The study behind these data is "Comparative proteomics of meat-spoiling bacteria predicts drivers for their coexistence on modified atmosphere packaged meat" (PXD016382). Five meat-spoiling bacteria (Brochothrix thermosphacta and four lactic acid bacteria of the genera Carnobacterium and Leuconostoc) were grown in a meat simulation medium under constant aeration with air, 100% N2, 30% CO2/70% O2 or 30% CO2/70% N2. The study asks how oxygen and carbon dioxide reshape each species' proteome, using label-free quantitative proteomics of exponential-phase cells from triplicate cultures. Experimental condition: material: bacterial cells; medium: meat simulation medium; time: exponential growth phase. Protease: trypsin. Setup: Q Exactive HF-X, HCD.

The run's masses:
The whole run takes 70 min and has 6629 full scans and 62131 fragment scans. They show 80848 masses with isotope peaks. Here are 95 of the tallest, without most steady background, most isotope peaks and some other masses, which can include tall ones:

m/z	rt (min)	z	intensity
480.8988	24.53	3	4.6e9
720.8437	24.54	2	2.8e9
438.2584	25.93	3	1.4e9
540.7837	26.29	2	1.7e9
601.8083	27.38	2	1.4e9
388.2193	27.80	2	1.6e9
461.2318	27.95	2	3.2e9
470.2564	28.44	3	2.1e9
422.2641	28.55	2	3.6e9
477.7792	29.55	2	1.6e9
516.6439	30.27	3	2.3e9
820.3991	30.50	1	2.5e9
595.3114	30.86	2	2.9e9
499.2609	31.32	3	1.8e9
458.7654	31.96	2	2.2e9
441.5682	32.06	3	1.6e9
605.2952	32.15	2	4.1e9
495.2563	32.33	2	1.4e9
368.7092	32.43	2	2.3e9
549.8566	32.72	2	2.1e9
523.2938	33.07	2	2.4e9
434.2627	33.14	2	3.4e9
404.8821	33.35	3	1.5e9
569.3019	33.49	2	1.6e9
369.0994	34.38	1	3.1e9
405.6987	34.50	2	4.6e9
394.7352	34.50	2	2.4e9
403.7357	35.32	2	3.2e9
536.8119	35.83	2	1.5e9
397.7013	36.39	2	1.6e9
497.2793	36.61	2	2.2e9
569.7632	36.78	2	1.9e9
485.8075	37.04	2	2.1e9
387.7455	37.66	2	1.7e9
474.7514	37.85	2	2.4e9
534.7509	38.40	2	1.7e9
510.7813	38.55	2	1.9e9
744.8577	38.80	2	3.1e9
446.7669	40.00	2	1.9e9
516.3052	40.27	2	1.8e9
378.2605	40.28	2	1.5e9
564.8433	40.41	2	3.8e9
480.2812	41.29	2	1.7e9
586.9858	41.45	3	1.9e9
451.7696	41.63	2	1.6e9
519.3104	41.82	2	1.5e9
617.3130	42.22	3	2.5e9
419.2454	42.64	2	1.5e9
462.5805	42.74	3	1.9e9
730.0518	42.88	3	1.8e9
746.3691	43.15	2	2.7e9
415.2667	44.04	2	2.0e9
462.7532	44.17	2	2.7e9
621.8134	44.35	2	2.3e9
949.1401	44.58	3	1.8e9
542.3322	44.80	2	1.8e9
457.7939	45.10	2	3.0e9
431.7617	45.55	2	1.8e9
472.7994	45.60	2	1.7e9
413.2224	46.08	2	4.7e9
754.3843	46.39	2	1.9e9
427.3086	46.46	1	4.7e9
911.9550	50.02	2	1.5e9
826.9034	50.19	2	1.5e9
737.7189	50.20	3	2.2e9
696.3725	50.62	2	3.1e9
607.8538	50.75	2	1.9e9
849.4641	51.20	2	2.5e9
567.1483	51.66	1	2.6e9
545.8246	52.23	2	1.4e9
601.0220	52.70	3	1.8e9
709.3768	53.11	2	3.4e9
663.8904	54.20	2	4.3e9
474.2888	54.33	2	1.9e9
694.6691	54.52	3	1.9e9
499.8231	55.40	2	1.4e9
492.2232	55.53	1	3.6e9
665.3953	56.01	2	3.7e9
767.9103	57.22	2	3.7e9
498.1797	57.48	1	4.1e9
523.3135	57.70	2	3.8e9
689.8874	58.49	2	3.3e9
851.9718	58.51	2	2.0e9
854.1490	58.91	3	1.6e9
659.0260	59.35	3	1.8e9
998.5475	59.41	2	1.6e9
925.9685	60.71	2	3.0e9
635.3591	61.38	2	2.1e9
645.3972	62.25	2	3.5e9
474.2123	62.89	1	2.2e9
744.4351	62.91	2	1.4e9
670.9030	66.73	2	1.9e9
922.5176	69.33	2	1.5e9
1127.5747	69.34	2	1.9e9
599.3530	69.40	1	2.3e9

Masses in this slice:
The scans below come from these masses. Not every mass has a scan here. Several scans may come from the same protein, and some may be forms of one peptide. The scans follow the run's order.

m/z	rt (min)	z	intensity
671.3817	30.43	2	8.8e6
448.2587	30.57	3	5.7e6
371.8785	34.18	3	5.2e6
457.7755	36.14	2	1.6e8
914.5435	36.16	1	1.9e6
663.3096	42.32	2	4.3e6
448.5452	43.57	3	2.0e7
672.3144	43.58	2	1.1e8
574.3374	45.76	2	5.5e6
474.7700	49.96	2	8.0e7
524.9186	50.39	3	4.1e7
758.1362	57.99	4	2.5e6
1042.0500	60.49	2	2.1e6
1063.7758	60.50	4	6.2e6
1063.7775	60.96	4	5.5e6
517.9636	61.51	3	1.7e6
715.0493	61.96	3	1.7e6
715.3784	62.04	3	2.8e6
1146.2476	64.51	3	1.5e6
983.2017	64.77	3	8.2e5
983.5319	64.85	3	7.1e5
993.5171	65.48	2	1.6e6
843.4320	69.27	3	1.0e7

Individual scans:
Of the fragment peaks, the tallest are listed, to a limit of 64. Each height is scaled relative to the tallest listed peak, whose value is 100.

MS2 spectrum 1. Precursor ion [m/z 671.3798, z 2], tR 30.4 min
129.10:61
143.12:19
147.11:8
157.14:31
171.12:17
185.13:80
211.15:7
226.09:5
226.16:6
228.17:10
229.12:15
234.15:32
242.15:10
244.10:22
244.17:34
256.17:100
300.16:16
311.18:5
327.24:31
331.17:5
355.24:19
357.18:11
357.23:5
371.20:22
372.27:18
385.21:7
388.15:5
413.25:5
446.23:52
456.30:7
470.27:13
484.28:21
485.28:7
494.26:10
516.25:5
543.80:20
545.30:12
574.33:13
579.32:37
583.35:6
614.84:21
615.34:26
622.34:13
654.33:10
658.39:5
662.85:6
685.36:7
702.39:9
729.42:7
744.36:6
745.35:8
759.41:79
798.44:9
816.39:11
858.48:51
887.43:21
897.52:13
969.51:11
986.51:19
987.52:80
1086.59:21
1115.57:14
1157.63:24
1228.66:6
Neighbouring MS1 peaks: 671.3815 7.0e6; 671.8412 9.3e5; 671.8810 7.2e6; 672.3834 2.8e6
Fragment annotation:
147.11: y1
244.17: y2
372.27: y3
574.33: y5
702.39: y6
759.41: y7
858.48: y8
987.52: y9
494.26: y9^2+
1086.59: y10
543.80: y10^2+
1157.63: y11
579.32: y11^2+
1228.66: y12
614.84: y12^2+
185.13: b2
256.17: b3
355.24: b4
484.28: b5
583.35: b6
129.10: y1-H2O
226.16: y2-H2O
470.27: y4-NH3
685.36: y6-NH3
969.51: y9-H2O
157.14: a2
228.17: a3
327.24: a4
143.12: int(AV-CO)
171.12: int(AV)
229.12: int(VE)
242.15: int(AAV)
300.16: int(AVE)
331.17: int(SDK)
371.20: int(AAVE)
385.21: int(VEVG)
388.15: int(GQSD)
615.34: y12^2+ M+1
Call: IAAVEVGQSDKPK
Posterior probability: 99%
Protein: Peptidyl-prolyl cis-trans isomerase (RAK27_05850, A0AAW9JU83)
Another precursor seems to contribute: VKEEQAIVPDSK [z=2] - y2 234.15, y4 446.23, y5 545.30, y6 658.39, y7 729.42, b7 798.44, b8 897.52, y10 1115.57

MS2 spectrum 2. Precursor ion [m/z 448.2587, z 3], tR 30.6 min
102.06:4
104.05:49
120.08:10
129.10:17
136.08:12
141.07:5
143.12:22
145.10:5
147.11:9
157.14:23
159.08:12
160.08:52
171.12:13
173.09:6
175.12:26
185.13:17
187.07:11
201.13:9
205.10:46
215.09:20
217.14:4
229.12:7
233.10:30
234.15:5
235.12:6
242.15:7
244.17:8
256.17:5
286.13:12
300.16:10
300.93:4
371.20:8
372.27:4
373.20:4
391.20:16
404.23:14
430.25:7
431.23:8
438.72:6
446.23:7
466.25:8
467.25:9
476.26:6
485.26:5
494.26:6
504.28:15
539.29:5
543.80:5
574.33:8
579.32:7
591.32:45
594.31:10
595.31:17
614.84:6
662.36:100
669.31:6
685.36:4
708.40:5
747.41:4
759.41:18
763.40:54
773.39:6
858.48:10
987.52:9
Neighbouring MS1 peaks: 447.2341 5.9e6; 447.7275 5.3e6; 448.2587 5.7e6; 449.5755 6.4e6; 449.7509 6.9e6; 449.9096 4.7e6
Fragment annotation:
147.11: y1
244.17: y2
372.27: y3
574.33: y5
759.41: y7
858.48: y8
987.52: y9
494.26: y9^2+
543.80: y10^2+
579.32: y11^2+
614.84: y12^2+
185.13: b2
256.17: b3
129.10: y1-H2O
685.36: y6-NH3
485.26: y9-H2O^2+
157.14: a2
102.06: imm(E)
Call: IAAVEVGQSDKPK via the M+1 peak
Posterior probability: 99%
Protein: Peptidyl-prolyl cis-trans isomerase (RAK27_05850, A0AAW9JU83)

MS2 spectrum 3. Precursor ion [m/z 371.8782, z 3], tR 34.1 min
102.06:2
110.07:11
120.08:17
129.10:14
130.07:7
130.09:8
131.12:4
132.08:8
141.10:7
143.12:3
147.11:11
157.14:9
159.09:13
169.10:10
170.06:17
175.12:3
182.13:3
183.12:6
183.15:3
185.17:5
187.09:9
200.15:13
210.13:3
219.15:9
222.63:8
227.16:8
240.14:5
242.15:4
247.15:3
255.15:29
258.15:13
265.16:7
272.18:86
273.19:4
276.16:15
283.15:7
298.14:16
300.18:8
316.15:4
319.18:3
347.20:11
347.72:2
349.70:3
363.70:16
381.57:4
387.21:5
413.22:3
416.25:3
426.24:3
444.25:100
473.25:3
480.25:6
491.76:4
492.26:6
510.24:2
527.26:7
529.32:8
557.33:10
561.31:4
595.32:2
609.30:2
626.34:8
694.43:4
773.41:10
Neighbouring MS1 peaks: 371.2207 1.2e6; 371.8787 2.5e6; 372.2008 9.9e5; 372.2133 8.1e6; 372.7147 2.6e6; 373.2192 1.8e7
Fragment annotation:
147.11: y1
276.16: y2
413.22: y3
527.26: y4
626.34: y5
773.41: y6
387.21: y6^2+
242.15: b2
129.10: y1-H2O
130.09: y1-NH3
258.15: y2-H2O
510.24: y4-NH3
609.30: y5-NH3
491.76: y8-H2O^2+
492.26: y8-NH3^2+
102.06: imm(E)
110.07: imm(H)
120.08: imm(F)
Call: IQVFVNHEK
Posterior probability: 99%
Protein: YfhO family protein (RAK27_02360, A0AAW9JZC3)

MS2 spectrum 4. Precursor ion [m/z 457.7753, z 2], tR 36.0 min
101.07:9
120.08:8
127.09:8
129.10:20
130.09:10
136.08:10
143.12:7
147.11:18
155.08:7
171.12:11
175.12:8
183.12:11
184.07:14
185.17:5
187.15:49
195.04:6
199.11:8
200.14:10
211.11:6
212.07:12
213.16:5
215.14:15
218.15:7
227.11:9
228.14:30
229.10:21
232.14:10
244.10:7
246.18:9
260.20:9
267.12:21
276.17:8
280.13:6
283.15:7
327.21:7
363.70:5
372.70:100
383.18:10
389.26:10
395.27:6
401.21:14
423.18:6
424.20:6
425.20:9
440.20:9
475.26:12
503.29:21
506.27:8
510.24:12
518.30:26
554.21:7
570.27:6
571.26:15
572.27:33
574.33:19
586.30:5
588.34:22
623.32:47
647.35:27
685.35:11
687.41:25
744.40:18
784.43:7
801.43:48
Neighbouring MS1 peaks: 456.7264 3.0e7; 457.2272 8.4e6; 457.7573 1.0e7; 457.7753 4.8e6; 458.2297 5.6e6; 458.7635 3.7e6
Fragment annotation:
147.11: y1
218.15: y2
475.26: y4
588.34: y5
687.41: y6
228.14: b2
327.21: b3
129.10: y1-H2O
130.09: y1-NH3
784.43: y7-NH3
211.11: b2-NH3
200.14: a2
101.07: imm(Q)
Call: INVIQEAK
Posterior probability: 99%
Protein: Peptidyl-prolyl cis-trans isomerase (RAK27_05850, A0AAW9JU83)
Another precursor seems to contribute: LGPEEITR [z=2] - b2 171.12, y1 175.12, y3 389.26, y4 518.30, y5 647.35, y6 744.40

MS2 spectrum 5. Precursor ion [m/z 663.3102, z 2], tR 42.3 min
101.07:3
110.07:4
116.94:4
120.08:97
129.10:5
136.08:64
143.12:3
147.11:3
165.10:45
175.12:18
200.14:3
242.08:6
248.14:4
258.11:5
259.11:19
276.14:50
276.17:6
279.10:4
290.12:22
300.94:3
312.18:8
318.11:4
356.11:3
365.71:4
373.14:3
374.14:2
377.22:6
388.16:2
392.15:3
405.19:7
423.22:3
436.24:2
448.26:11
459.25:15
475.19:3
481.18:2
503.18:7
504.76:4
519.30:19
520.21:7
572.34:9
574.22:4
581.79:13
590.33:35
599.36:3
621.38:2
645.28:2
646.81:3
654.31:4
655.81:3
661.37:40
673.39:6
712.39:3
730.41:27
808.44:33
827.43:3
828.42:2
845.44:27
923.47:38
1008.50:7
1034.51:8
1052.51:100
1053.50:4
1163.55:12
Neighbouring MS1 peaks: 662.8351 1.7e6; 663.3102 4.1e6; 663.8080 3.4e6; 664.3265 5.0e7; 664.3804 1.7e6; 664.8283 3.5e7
Fragment annotation:
175.12: y1
312.18: y2
459.25: y3
572.34: y4
673.39: y5
730.41: y6
365.71: y6^2+
845.44: y7
423.22: y7^2+
1008.50: y8
504.76: y8^2+
318.11: b3
481.18: b4
712.39: y6-H2O
827.43: y7-H2O
828.42: y7-NH3
290.12: a3
654.31: parent-H2O^2+
110.07: imm(H)
120.08: imm(F)
136.08: imm(Y)
Call: D[Dehydrated]GYYDGTIFHR
Posterior probability: 85%
Protein: Peptidyl-prolyl cis-trans isomerase (RAK27_05850, A0AAW9JU83)

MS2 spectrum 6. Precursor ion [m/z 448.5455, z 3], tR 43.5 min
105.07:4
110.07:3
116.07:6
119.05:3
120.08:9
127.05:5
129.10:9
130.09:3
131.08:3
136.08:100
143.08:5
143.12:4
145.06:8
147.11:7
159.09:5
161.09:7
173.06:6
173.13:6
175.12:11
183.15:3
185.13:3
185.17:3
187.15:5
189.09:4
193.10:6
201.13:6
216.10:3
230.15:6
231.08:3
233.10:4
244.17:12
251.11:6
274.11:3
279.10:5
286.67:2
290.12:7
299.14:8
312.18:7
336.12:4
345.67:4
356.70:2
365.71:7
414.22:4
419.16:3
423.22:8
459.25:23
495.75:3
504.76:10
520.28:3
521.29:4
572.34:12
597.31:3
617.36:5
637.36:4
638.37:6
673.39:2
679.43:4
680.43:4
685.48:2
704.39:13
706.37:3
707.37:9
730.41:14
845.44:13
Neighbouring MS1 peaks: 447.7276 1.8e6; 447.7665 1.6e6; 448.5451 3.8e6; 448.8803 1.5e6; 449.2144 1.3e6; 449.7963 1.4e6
Relative to scan 5, the neutral mass is about 18.01 Da heavier. The peaks in common include that scan's y3, y4, y5, y6, y6^2+, y7, y7^2+ and y8^2+. Moved by the same mass: scan 5's b3 to 336.12.
Fragment annotation:
175.12: y1
312.18: y2
459.25: y3
572.34: y4
286.67: y4^2+
673.39: y5
730.41: y6
365.71: y6^2+
845.44: y7
423.22: y7^2+
504.76: y8^2+
173.06: b2
336.12: b3
356.70: y6-H2O^2+
414.22: y7-H2O^2+
495.75: y8-H2O^2+
145.06: a2
251.11: int(YD-CO)
274.11: int(DGT)
279.10: int(YD)
110.07: imm(H)
120.08: imm(F)
136.08: imm(Y)
Call: DGYYDGTIFHR
Posterior probability: 99%
Protein: Peptidyl-prolyl cis-trans isomerase (RAK27_05850, A0AAW9JU83)

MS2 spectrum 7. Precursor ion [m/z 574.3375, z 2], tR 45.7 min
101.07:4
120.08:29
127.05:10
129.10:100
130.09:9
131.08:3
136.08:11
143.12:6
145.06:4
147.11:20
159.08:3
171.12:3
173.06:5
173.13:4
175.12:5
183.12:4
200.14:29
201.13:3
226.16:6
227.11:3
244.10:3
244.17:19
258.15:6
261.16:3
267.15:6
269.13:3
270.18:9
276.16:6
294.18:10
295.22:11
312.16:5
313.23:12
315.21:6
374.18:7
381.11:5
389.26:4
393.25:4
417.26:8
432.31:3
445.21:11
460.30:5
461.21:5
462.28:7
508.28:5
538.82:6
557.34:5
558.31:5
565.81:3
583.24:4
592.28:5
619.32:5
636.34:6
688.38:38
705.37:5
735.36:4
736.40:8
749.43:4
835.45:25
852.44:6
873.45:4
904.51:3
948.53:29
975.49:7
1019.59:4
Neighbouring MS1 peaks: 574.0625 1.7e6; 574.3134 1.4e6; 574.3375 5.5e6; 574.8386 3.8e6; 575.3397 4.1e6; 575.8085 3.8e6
Fragment annotation:
147.11: y1
244.17: y2
315.21: y3
462.28: y4
688.38: y6
835.45: y7
948.53: y8
538.82: y9^2+
200.14: b2
313.23: b3
904.51: b8
129.10: y1-H2O
130.09: y1-NH3
226.16: y2-H2O
183.12: b2-NH3
295.22: b3-H2O
227.11: int(PE)
261.16: int(LF)
374.18: int(FPE)
389.26: int(KLF)
445.21: int(PEFA)
120.08: imm(F)
Call: AKLFPEFAPK
Posterior probability: 99%
Protein: Peptidyl-prolyl cis-trans isomerase (RAK27_05850, A0AAW9JU83)

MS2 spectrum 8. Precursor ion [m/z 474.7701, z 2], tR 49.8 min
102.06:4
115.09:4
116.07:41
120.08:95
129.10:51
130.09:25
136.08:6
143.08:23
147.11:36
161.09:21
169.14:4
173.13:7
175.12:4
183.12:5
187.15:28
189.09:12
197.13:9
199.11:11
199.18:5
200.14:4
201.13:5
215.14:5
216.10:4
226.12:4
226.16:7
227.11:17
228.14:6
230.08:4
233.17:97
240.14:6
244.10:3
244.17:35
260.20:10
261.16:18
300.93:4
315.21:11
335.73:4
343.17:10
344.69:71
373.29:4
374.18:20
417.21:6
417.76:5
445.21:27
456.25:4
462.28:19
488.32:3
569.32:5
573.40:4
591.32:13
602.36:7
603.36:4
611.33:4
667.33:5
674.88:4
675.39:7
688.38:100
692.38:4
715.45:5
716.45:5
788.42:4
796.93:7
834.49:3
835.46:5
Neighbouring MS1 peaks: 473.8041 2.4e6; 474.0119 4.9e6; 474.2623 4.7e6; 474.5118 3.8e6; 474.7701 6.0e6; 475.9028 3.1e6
Relative to scan 7, the neutral mass is about 199.13 Da lighter. The peaks in common include that scan's y1, y2, y3, y4 and y6.
Fragment annotation:
147.11: y1
244.17: y2
315.21: y3
462.28: y4
591.32: y5
688.38: y6
344.69: y6^2+
261.16: b2
129.10: y1-H2O
130.09: y1-NH3
226.16: y2-H2O
233.17: a2
199.11: int(PE-CO)
227.11: int(PE)
374.18: int(FPE)
445.21: int(PEFA)
102.06: imm(E)
120.08: imm(F)
Call: LFPEFAPK
Posterior probability: 99%
Protein: Peptidyl-prolyl cis-trans isomerase (RAK27_05850, A0AAW9JU83)

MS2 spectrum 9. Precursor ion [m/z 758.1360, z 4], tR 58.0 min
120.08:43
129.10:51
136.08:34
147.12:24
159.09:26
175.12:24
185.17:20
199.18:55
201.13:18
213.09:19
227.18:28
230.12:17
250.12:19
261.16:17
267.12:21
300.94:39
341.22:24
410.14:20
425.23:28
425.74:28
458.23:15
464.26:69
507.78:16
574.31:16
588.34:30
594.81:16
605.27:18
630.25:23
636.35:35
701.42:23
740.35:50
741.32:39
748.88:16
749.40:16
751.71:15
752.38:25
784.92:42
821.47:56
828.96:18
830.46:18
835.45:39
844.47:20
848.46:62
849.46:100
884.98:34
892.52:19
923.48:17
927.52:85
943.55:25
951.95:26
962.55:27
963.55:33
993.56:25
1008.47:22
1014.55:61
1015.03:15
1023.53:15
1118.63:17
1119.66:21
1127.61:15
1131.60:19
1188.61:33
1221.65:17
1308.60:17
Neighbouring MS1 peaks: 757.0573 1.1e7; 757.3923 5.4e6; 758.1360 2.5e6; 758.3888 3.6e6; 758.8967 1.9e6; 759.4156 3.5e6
Fragment annotation:
175.12: y1
588.34: y4
701.42: y5
830.46: y6
927.52: y7
464.26: y7^2+
1014.55: y8
507.78: y8^2+
828.96: y14^2+
213.09: b2
951.95: b19^2+
120.08: imm(F)
136.08: imm(Y)
159.09: imm(W)
Call: PDGTGMGGESIWGKPFGVEISPELYHIR
Posterior probability: 90%
Protein: Peptidyl-prolyl cis-trans isomerase (RAK27_05850, A0AAW9JU83)

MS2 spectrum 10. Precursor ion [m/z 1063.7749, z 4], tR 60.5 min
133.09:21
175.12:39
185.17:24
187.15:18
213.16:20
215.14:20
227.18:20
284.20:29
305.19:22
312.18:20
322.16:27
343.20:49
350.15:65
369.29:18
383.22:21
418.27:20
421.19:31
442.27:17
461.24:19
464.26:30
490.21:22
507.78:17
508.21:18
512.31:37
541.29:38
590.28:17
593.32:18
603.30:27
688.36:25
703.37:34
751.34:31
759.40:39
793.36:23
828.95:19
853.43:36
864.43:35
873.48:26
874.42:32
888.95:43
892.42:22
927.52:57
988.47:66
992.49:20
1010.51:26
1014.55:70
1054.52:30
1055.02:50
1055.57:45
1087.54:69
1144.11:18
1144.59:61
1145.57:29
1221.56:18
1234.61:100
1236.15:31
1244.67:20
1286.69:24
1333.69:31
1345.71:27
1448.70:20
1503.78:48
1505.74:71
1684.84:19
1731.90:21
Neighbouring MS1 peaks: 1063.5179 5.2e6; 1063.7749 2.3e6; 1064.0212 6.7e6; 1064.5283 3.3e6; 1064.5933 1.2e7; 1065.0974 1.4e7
Fragment annotation:
175.12: y1
927.52: y7
464.26: y7^2+
1014.55: y8
507.78: y8^2+
828.95: y14^2+
1236.15: y22^2+
1010.51: y28^3+
213.16: b2
751.34: b6
864.43: b7
992.49: b8
1221.56: b11
1684.84: y32-H2O^2+
185.17: a2
Call: VIEDFM[Oxidation]IQGGDPDGTGMGGESIWGKPFGVEISPELYHIR via the M+2 peak
Posterior probability: 90%
Protein: Peptidyl-prolyl cis-trans isomerase (RAK27_05850, A0AAW9JU83)

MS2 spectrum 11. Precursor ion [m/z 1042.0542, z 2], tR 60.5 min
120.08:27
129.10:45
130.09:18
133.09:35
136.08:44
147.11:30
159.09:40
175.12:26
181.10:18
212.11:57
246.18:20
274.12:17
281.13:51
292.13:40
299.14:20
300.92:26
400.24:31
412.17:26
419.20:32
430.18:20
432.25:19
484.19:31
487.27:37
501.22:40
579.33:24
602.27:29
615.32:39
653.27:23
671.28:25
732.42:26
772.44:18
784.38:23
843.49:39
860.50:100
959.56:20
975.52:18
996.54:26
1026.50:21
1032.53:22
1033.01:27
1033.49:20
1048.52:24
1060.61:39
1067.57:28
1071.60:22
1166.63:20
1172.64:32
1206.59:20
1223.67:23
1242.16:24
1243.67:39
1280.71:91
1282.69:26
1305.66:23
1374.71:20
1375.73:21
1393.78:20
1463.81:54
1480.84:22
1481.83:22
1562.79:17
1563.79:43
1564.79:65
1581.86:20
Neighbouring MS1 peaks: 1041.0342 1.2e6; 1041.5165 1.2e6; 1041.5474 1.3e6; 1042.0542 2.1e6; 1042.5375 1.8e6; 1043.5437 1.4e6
Fragment annotation:
147.11: y1
246.18: y2
432.25: y4
579.33: y5
860.50: y8
959.56: y9
1060.61: y10
1223.67: y11
1280.71: y12
1393.78: y13
1480.84: y14
1581.86: y15
212.11: b2
299.14: b3
430.18: b4
501.22: b5
602.27: b6
129.10: y1-H2O
130.09: y1-NH3
1463.81: y14-NH3
975.52: y19-H2O^2+
281.13: b3-H2O
412.17: b4-H2O
484.19: b5-NH3
671.28: b7-H2O
784.38: b8-H2O
1032.53: parent-H2O^2+
1033.01: parent-NH3^2+
615.32: int(PLAFAD)
120.08: imm(F)
136.08: imm(Y)
1481.83: y14 M+1
Call: NPSMATSIGYTVPLAFADVK via the M+1 peak
Posterior probability: 99%
Protein: YfhO family protein (RAK27_02360, A0AAW9JZC3)

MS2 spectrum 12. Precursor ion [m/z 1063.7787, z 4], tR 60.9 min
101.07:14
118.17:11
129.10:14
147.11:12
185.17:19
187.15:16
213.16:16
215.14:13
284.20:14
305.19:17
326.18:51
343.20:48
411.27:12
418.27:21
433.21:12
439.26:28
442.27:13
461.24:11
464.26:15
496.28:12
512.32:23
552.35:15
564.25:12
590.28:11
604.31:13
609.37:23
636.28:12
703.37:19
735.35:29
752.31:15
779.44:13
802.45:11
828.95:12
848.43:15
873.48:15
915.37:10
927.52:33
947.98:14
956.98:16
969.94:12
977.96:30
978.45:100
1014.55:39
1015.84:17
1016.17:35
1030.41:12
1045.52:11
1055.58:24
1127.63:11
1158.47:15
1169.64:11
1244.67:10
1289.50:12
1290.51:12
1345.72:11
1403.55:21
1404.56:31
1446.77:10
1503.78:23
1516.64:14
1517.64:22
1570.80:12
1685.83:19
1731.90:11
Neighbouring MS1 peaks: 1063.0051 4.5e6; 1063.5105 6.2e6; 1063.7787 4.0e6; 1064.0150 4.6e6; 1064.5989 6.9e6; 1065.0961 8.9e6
Fragment annotation:
927.52: y7
464.26: y7^2+
1014.55: y8
1127.63: y9
828.95: y14^2+
1015.84: y28^3+
213.16: b2
604.31: b5
735.35: b6
848.43: b7
185.17: a2
101.07: imm(Q)
1016.17: y28^3+ M+1
Call: VIEDFMIQGGDPDGTGM[Oxidation]GGESIWGKPFGVEISPELYHIR via the M+2 peak
Posterior probability: 40%
Alternatives: VIEDFMIQGGDPDGTGMGGESIW[Oxidation]GKPFGVEISPELYHIR via the M+2 peak - 15%
The fragments leave the site open.
Protein: Peptidyl-prolyl cis-trans isomerase (RAK27_05850, A0AAW9JU83), if the peptide is right

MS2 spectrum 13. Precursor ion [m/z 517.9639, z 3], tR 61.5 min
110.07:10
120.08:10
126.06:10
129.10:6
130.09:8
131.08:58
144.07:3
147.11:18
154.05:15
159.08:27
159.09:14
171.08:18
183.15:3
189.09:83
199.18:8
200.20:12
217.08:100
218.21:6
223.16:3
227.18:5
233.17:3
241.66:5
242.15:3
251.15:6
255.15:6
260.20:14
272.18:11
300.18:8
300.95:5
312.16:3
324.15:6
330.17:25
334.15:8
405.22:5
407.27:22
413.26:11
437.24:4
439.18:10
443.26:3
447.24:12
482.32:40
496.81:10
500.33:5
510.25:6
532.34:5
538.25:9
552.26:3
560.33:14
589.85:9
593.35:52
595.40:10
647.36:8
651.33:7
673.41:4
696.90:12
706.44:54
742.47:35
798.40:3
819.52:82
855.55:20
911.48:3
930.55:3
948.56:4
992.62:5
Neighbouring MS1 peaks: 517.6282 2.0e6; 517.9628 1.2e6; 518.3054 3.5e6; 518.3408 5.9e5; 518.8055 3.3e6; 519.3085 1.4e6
Fragment annotation:
272.18: y2
482.32: y4
241.66: y4^2+
595.40: y5
742.47: y6
855.55: y7
992.62: y8
496.81: y8^2+
589.85: y9^2+
647.36: y10^2+
696.90: y11^2+
159.08: b2
255.15: y2-NH3
131.08: a2
437.24: int(WHI)
439.18: int(DWH)
538.25: int(VDWH)
552.26: int(DWHI)
110.07: imm(H)
120.08: imm(F)
159.09: imm(W)
Call: SAVDWHIFLPIPR via the M+1 peak
Posterior probability: 99%
Protein: YfhO family protein (RAK27_02360, A0AAW9JZC3)

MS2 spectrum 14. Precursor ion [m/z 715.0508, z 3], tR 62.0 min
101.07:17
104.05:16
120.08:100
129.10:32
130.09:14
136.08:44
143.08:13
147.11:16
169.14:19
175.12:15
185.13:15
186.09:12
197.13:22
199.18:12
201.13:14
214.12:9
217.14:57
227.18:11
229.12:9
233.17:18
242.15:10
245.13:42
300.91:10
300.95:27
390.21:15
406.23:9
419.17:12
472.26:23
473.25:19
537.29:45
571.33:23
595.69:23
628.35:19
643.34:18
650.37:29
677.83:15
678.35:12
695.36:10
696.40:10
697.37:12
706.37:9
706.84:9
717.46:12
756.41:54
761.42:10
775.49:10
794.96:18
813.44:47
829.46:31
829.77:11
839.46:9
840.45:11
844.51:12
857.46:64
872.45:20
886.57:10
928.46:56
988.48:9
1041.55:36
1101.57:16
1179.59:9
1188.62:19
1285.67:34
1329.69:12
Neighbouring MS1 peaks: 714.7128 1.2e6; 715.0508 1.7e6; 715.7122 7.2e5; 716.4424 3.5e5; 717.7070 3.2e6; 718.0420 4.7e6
Fragment annotation:
175.12: y1
390.21: y3
537.29: y4
650.37: y5
813.44: y6
928.46: y7
1041.55: y8
1188.62: y9
1285.67: y10
643.34: y10^2+
472.26: b4
571.33: b5
628.35: b6
756.41: b7
857.46: b8
1101.57: b10
1329.69: b12
839.46: b8-H2O
186.09: int(GQ)
201.13: int(IS)
217.14: int(PF-CO)
229.12: int(LD)
245.13: int(PF)
473.25: int(PFLD)
101.07: imm(Q)
120.08: imm(F)
136.08: imm(Y)
Call: RISDVGQTPFLDYLFNTR via the M+1 peak
Posterior probability: 99%
Protein: YfhO family protein (RAK27_02360, A0AAW9JZC3)

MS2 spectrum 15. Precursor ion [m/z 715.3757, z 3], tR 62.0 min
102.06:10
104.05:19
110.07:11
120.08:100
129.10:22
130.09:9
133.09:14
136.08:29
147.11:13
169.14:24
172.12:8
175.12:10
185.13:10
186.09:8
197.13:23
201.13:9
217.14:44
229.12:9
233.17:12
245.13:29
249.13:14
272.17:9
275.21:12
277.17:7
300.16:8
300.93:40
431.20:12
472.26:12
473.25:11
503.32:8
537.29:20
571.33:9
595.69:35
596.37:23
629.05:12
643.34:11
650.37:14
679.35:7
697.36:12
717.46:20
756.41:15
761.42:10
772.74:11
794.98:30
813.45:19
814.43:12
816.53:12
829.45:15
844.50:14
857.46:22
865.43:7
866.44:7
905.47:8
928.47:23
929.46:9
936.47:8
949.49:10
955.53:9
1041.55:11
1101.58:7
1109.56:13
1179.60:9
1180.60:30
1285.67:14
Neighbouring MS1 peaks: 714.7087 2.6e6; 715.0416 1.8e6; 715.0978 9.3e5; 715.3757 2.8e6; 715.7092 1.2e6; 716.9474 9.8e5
Fragment annotation:
175.12: y1
537.29: y4
650.37: y5
813.45: y6
928.47: y7
1041.55: y8
1285.67: y10
643.34: y10^2+
472.26: b4
571.33: b5
756.41: b7
857.46: b8
1101.58: b10
473.25: int(PFLD)
120.08: imm(F)
136.08: imm(Y)
Call: RISDVGQTPFLDYLFNTR via the M+2 peak
Posterior probability: 90%
Protein: YfhO family protein (RAK27_02360, A0AAW9JZC3)

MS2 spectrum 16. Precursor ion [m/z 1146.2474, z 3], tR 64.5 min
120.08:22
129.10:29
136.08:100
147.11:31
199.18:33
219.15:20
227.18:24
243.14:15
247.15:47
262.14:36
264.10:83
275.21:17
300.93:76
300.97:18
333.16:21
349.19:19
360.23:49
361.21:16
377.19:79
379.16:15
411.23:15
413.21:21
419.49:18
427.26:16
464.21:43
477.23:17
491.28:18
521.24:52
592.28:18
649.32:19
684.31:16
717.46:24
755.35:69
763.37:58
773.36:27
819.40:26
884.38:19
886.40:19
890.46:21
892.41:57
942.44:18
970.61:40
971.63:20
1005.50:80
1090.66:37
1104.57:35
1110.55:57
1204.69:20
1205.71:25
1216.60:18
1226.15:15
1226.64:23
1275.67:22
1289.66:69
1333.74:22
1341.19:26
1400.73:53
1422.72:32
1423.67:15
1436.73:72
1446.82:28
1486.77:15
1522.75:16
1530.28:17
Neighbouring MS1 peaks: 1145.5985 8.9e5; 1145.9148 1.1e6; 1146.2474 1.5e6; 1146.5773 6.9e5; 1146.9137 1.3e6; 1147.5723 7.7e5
Fragment annotation:
147.11: y1
262.14: y2
361.21: y3
763.37: y7
892.41: y8
1005.50: y9
1104.57: y10
1289.66: y12
1436.73: y13
1423.67: y27^2+
227.18: b2
427.26: b4
890.46: b8
1110.55: b10
1522.75: b14
129.10: y1-H2O
942.44: b18-NH3^2+
199.18: a2
333.16: int(FGQ)
379.16: int(GGYT)
413.21: int(PSLD)
464.21: int(YKN[Deamidated]G)
477.23: int(IEAY)
120.08: imm(F)
136.08: imm(Y)
Call: IIEAYKN[Deamidated]GGYPSLDGGYTVFGQVIEGMDVVDK via the M+1 peak
Posterior probability: 90%
Protein: Peptidyl-prolyl cis-trans isomerase (RAK27_05850, A0AAW9JU83)

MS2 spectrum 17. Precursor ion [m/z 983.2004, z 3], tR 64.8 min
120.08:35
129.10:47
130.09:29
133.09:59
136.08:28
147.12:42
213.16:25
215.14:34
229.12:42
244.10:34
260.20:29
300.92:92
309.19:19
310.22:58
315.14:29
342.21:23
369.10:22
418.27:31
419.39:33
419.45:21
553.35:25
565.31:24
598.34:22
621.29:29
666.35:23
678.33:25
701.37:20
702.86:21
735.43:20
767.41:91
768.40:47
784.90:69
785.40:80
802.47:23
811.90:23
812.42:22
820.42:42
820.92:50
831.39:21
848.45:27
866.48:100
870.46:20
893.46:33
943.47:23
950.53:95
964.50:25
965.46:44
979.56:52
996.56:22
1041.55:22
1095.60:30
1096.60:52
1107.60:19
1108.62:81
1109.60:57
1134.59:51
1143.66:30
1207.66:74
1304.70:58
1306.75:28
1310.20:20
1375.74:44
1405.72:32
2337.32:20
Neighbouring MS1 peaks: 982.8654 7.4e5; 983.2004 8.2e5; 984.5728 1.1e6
Fragment annotation:
147.12: y1
260.20: y2
418.27: y4
565.31: y5
666.35: y6
767.41: y7
866.48: y8
979.56: y9
1108.62: y10
1207.66: y11
1306.75: y12
215.14: b2
553.35: b5
996.56: b9
1095.60: b10
129.10: y1-H2O
130.09: y1-NH3
848.45: y8-H2O
310.22: b3-H2O
735.43: b7-H2O
315.14: int(NEA)
342.21: int(VEI)
1096.60: b10 M+1
Call: LTLPQLSNEVTENEAVVEIVTTM[Oxidation]GTIK via the M+2 peak
Posterior probability: 85%
Protein: Peptidyl-prolyl cis-trans isomerase (RAK27_05850, A0AAW9JU83)

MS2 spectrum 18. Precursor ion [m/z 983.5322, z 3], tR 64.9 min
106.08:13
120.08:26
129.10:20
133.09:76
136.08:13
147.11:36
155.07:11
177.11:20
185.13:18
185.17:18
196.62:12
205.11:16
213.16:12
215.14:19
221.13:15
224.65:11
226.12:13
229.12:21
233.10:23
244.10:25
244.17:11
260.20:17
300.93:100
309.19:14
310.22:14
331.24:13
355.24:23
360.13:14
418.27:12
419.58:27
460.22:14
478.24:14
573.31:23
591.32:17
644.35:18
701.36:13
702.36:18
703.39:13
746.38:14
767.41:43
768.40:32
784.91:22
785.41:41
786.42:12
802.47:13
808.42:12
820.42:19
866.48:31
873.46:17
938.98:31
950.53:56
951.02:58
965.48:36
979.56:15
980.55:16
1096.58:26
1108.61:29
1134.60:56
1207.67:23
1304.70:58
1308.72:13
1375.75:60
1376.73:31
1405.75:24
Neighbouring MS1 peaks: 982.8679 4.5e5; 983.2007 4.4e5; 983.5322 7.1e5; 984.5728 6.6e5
Fragment annotation:
147.11: y1
260.20: y2
418.27: y4
767.41: y7
866.48: y8
979.56: y9
1108.61: y10
1207.67: y11
215.14: b2
129.10: y1-H2O
310.22: b3-H2O
Call: LTLPQLSNEVTENEAVVEIVTTM[Oxidation]GTIK via the M+3 peak
Posterior probability: 85%
Protein: Peptidyl-prolyl cis-trans isomerase (RAK27_05850, A0AAW9JU83)

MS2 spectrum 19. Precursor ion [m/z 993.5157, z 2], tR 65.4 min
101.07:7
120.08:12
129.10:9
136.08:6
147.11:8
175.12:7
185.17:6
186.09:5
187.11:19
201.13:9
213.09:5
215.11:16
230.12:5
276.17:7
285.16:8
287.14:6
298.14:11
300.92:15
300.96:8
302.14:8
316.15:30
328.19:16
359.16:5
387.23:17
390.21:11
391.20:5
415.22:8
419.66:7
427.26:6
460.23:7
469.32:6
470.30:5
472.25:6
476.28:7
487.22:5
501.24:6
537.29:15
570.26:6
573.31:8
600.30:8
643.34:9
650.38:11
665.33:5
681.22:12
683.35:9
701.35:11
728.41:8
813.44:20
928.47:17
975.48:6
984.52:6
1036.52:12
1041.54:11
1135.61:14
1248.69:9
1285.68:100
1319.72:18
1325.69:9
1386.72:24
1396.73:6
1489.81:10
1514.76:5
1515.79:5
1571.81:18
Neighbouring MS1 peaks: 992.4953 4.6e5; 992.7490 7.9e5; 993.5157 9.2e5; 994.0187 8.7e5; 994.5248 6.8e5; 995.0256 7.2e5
Fragment annotation:
175.12: y1
276.17: y2
390.21: y3
537.29: y4
650.38: y5
813.44: y6
928.47: y7
1041.54: y8
1285.68: y10
643.34: y10^2+
1386.72: y11
1571.81: y13
201.13: b2
316.15: b3
415.22: b4
472.25: b5
600.30: b6
701.35: b7
298.14: b3-H2O
683.35: b7-H2O
387.23: a4
984.52: parent-H2O^2+
186.09: int(GQ)
187.11: int(DV-CO)
215.11: int(DV)
230.12: int(QT)
285.16: int(VGQ)
287.14: int(GQT)
302.14: int(SDV)
359.16: int(SDVG)
101.07: imm(Q)
120.08: imm(F)
136.08: imm(Y)
Call: ISDVGQTPFLDYLFNTR
Posterior probability: 99%
Protein: YfhO family protein (RAK27_02360, A0AAW9JZC3)

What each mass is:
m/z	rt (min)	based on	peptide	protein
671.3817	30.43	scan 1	IAAVEVGQSDKPK	Peptidyl-prolyl cis-trans isomerase (A0AAW9JU83)
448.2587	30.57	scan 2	IAAVEVGQSDKPK via the M+1 peak	Peptidyl-prolyl cis-trans isomerase (A0AAW9JU83)
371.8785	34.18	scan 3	IQVFVNHEK	YfhO family protein (A0AAW9JZC3)
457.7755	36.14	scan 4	INVIQEAK	Peptidyl-prolyl cis-trans isomerase (A0AAW9JU83)
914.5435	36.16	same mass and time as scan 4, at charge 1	INVIQEAK	Peptidyl-prolyl cis-trans isomerase (A0AAW9JU83)
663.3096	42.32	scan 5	D[Dehydrated]GYYDGTIFHR	Peptidyl-prolyl cis-trans isomerase (A0AAW9JU83)
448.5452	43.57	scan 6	DGYYDGTIFHR	Peptidyl-prolyl cis-trans isomerase (A0AAW9JU83)
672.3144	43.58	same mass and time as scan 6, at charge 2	DGYYDGTIFHR	Peptidyl-prolyl cis-trans isomerase (A0AAW9JU83)
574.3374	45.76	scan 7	AKLFPEFAPK	Peptidyl-prolyl cis-trans isomerase (A0AAW9JU83)
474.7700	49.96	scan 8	LFPEFAPK	Peptidyl-prolyl cis-trans isomerase (A0AAW9JU83)
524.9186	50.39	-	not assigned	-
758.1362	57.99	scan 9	PDGTGMGGESIWGKPFGVEISPELYHIR	Peptidyl-prolyl cis-trans isomerase (A0AAW9JU83)
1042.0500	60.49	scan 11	NPSMATSIGYTVPLAFADVK via the M+1 peak	YfhO family protein (A0AAW9JZC3)
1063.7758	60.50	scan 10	VIEDFM[Oxidation]IQGGDPDGTGMGGESIWGKPFGVEISPELYHIR via the M+2 peak	Peptidyl-prolyl cis-trans isomerase (A0AAW9JU83)
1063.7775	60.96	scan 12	VIEDFMIQGGDPDGTGM[Oxidation]GGESIWGKPFGVEISPELYHIR via the M+2 peak (only a guess)	Peptidyl-prolyl cis-trans isomerase (A0AAW9JU83), if the peptide is right
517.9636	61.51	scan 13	SAVDWHIFLPIPR via the M+1 peak	YfhO family protein (A0AAW9JZC3)
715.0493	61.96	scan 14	RISDVGQTPFLDYLFNTR via the M+1 peak	YfhO family protein (A0AAW9JZC3)
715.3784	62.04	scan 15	RISDVGQTPFLDYLFNTR via the M+2 peak	YfhO family protein (A0AAW9JZC3)
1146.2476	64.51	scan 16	IIEAYKN[Deamidated]GGYPSLDGGYTVFGQVIEGMDVVDK via the M+1 peak	Peptidyl-prolyl cis-trans isomerase (A0AAW9JU83)
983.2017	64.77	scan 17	LTLPQLSNEVTENEAVVEIVTTM[Oxidation]GTIK via the M+2 peak	Peptidyl-prolyl cis-trans isomerase (A0AAW9JU83)
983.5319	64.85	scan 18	LTLPQLSNEVTENEAVVEIVTTM[Oxidation]GTIK via the M+3 peak	Peptidyl-prolyl cis-trans isomerase (A0AAW9JU83)
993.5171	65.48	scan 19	ISDVGQTPFLDYLFNTR	YfhO family protein (A0AAW9JZC3)
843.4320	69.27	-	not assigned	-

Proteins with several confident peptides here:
- Scans 1, 2, 4, 5, 6, 7, 8, 9, 10, 16, 17 and 18: 9 peptides of Peptidyl-prolyl cis-trans isomerase (RAK27_05850, A0AAW9JU83). These scans cover residues 61-97, 108-157, 197-241 and 249-256 of its 256 residues. Scan 12 may belong here too.
- Scans 3, 11, 13, 14, 15 and 19: 5 peptides of YfhO family protein (RAK27_02360, A0AAW9JZC3). These scans cover residues 266-278, 566-583, 610-629 and 690-698 of its 865 residues.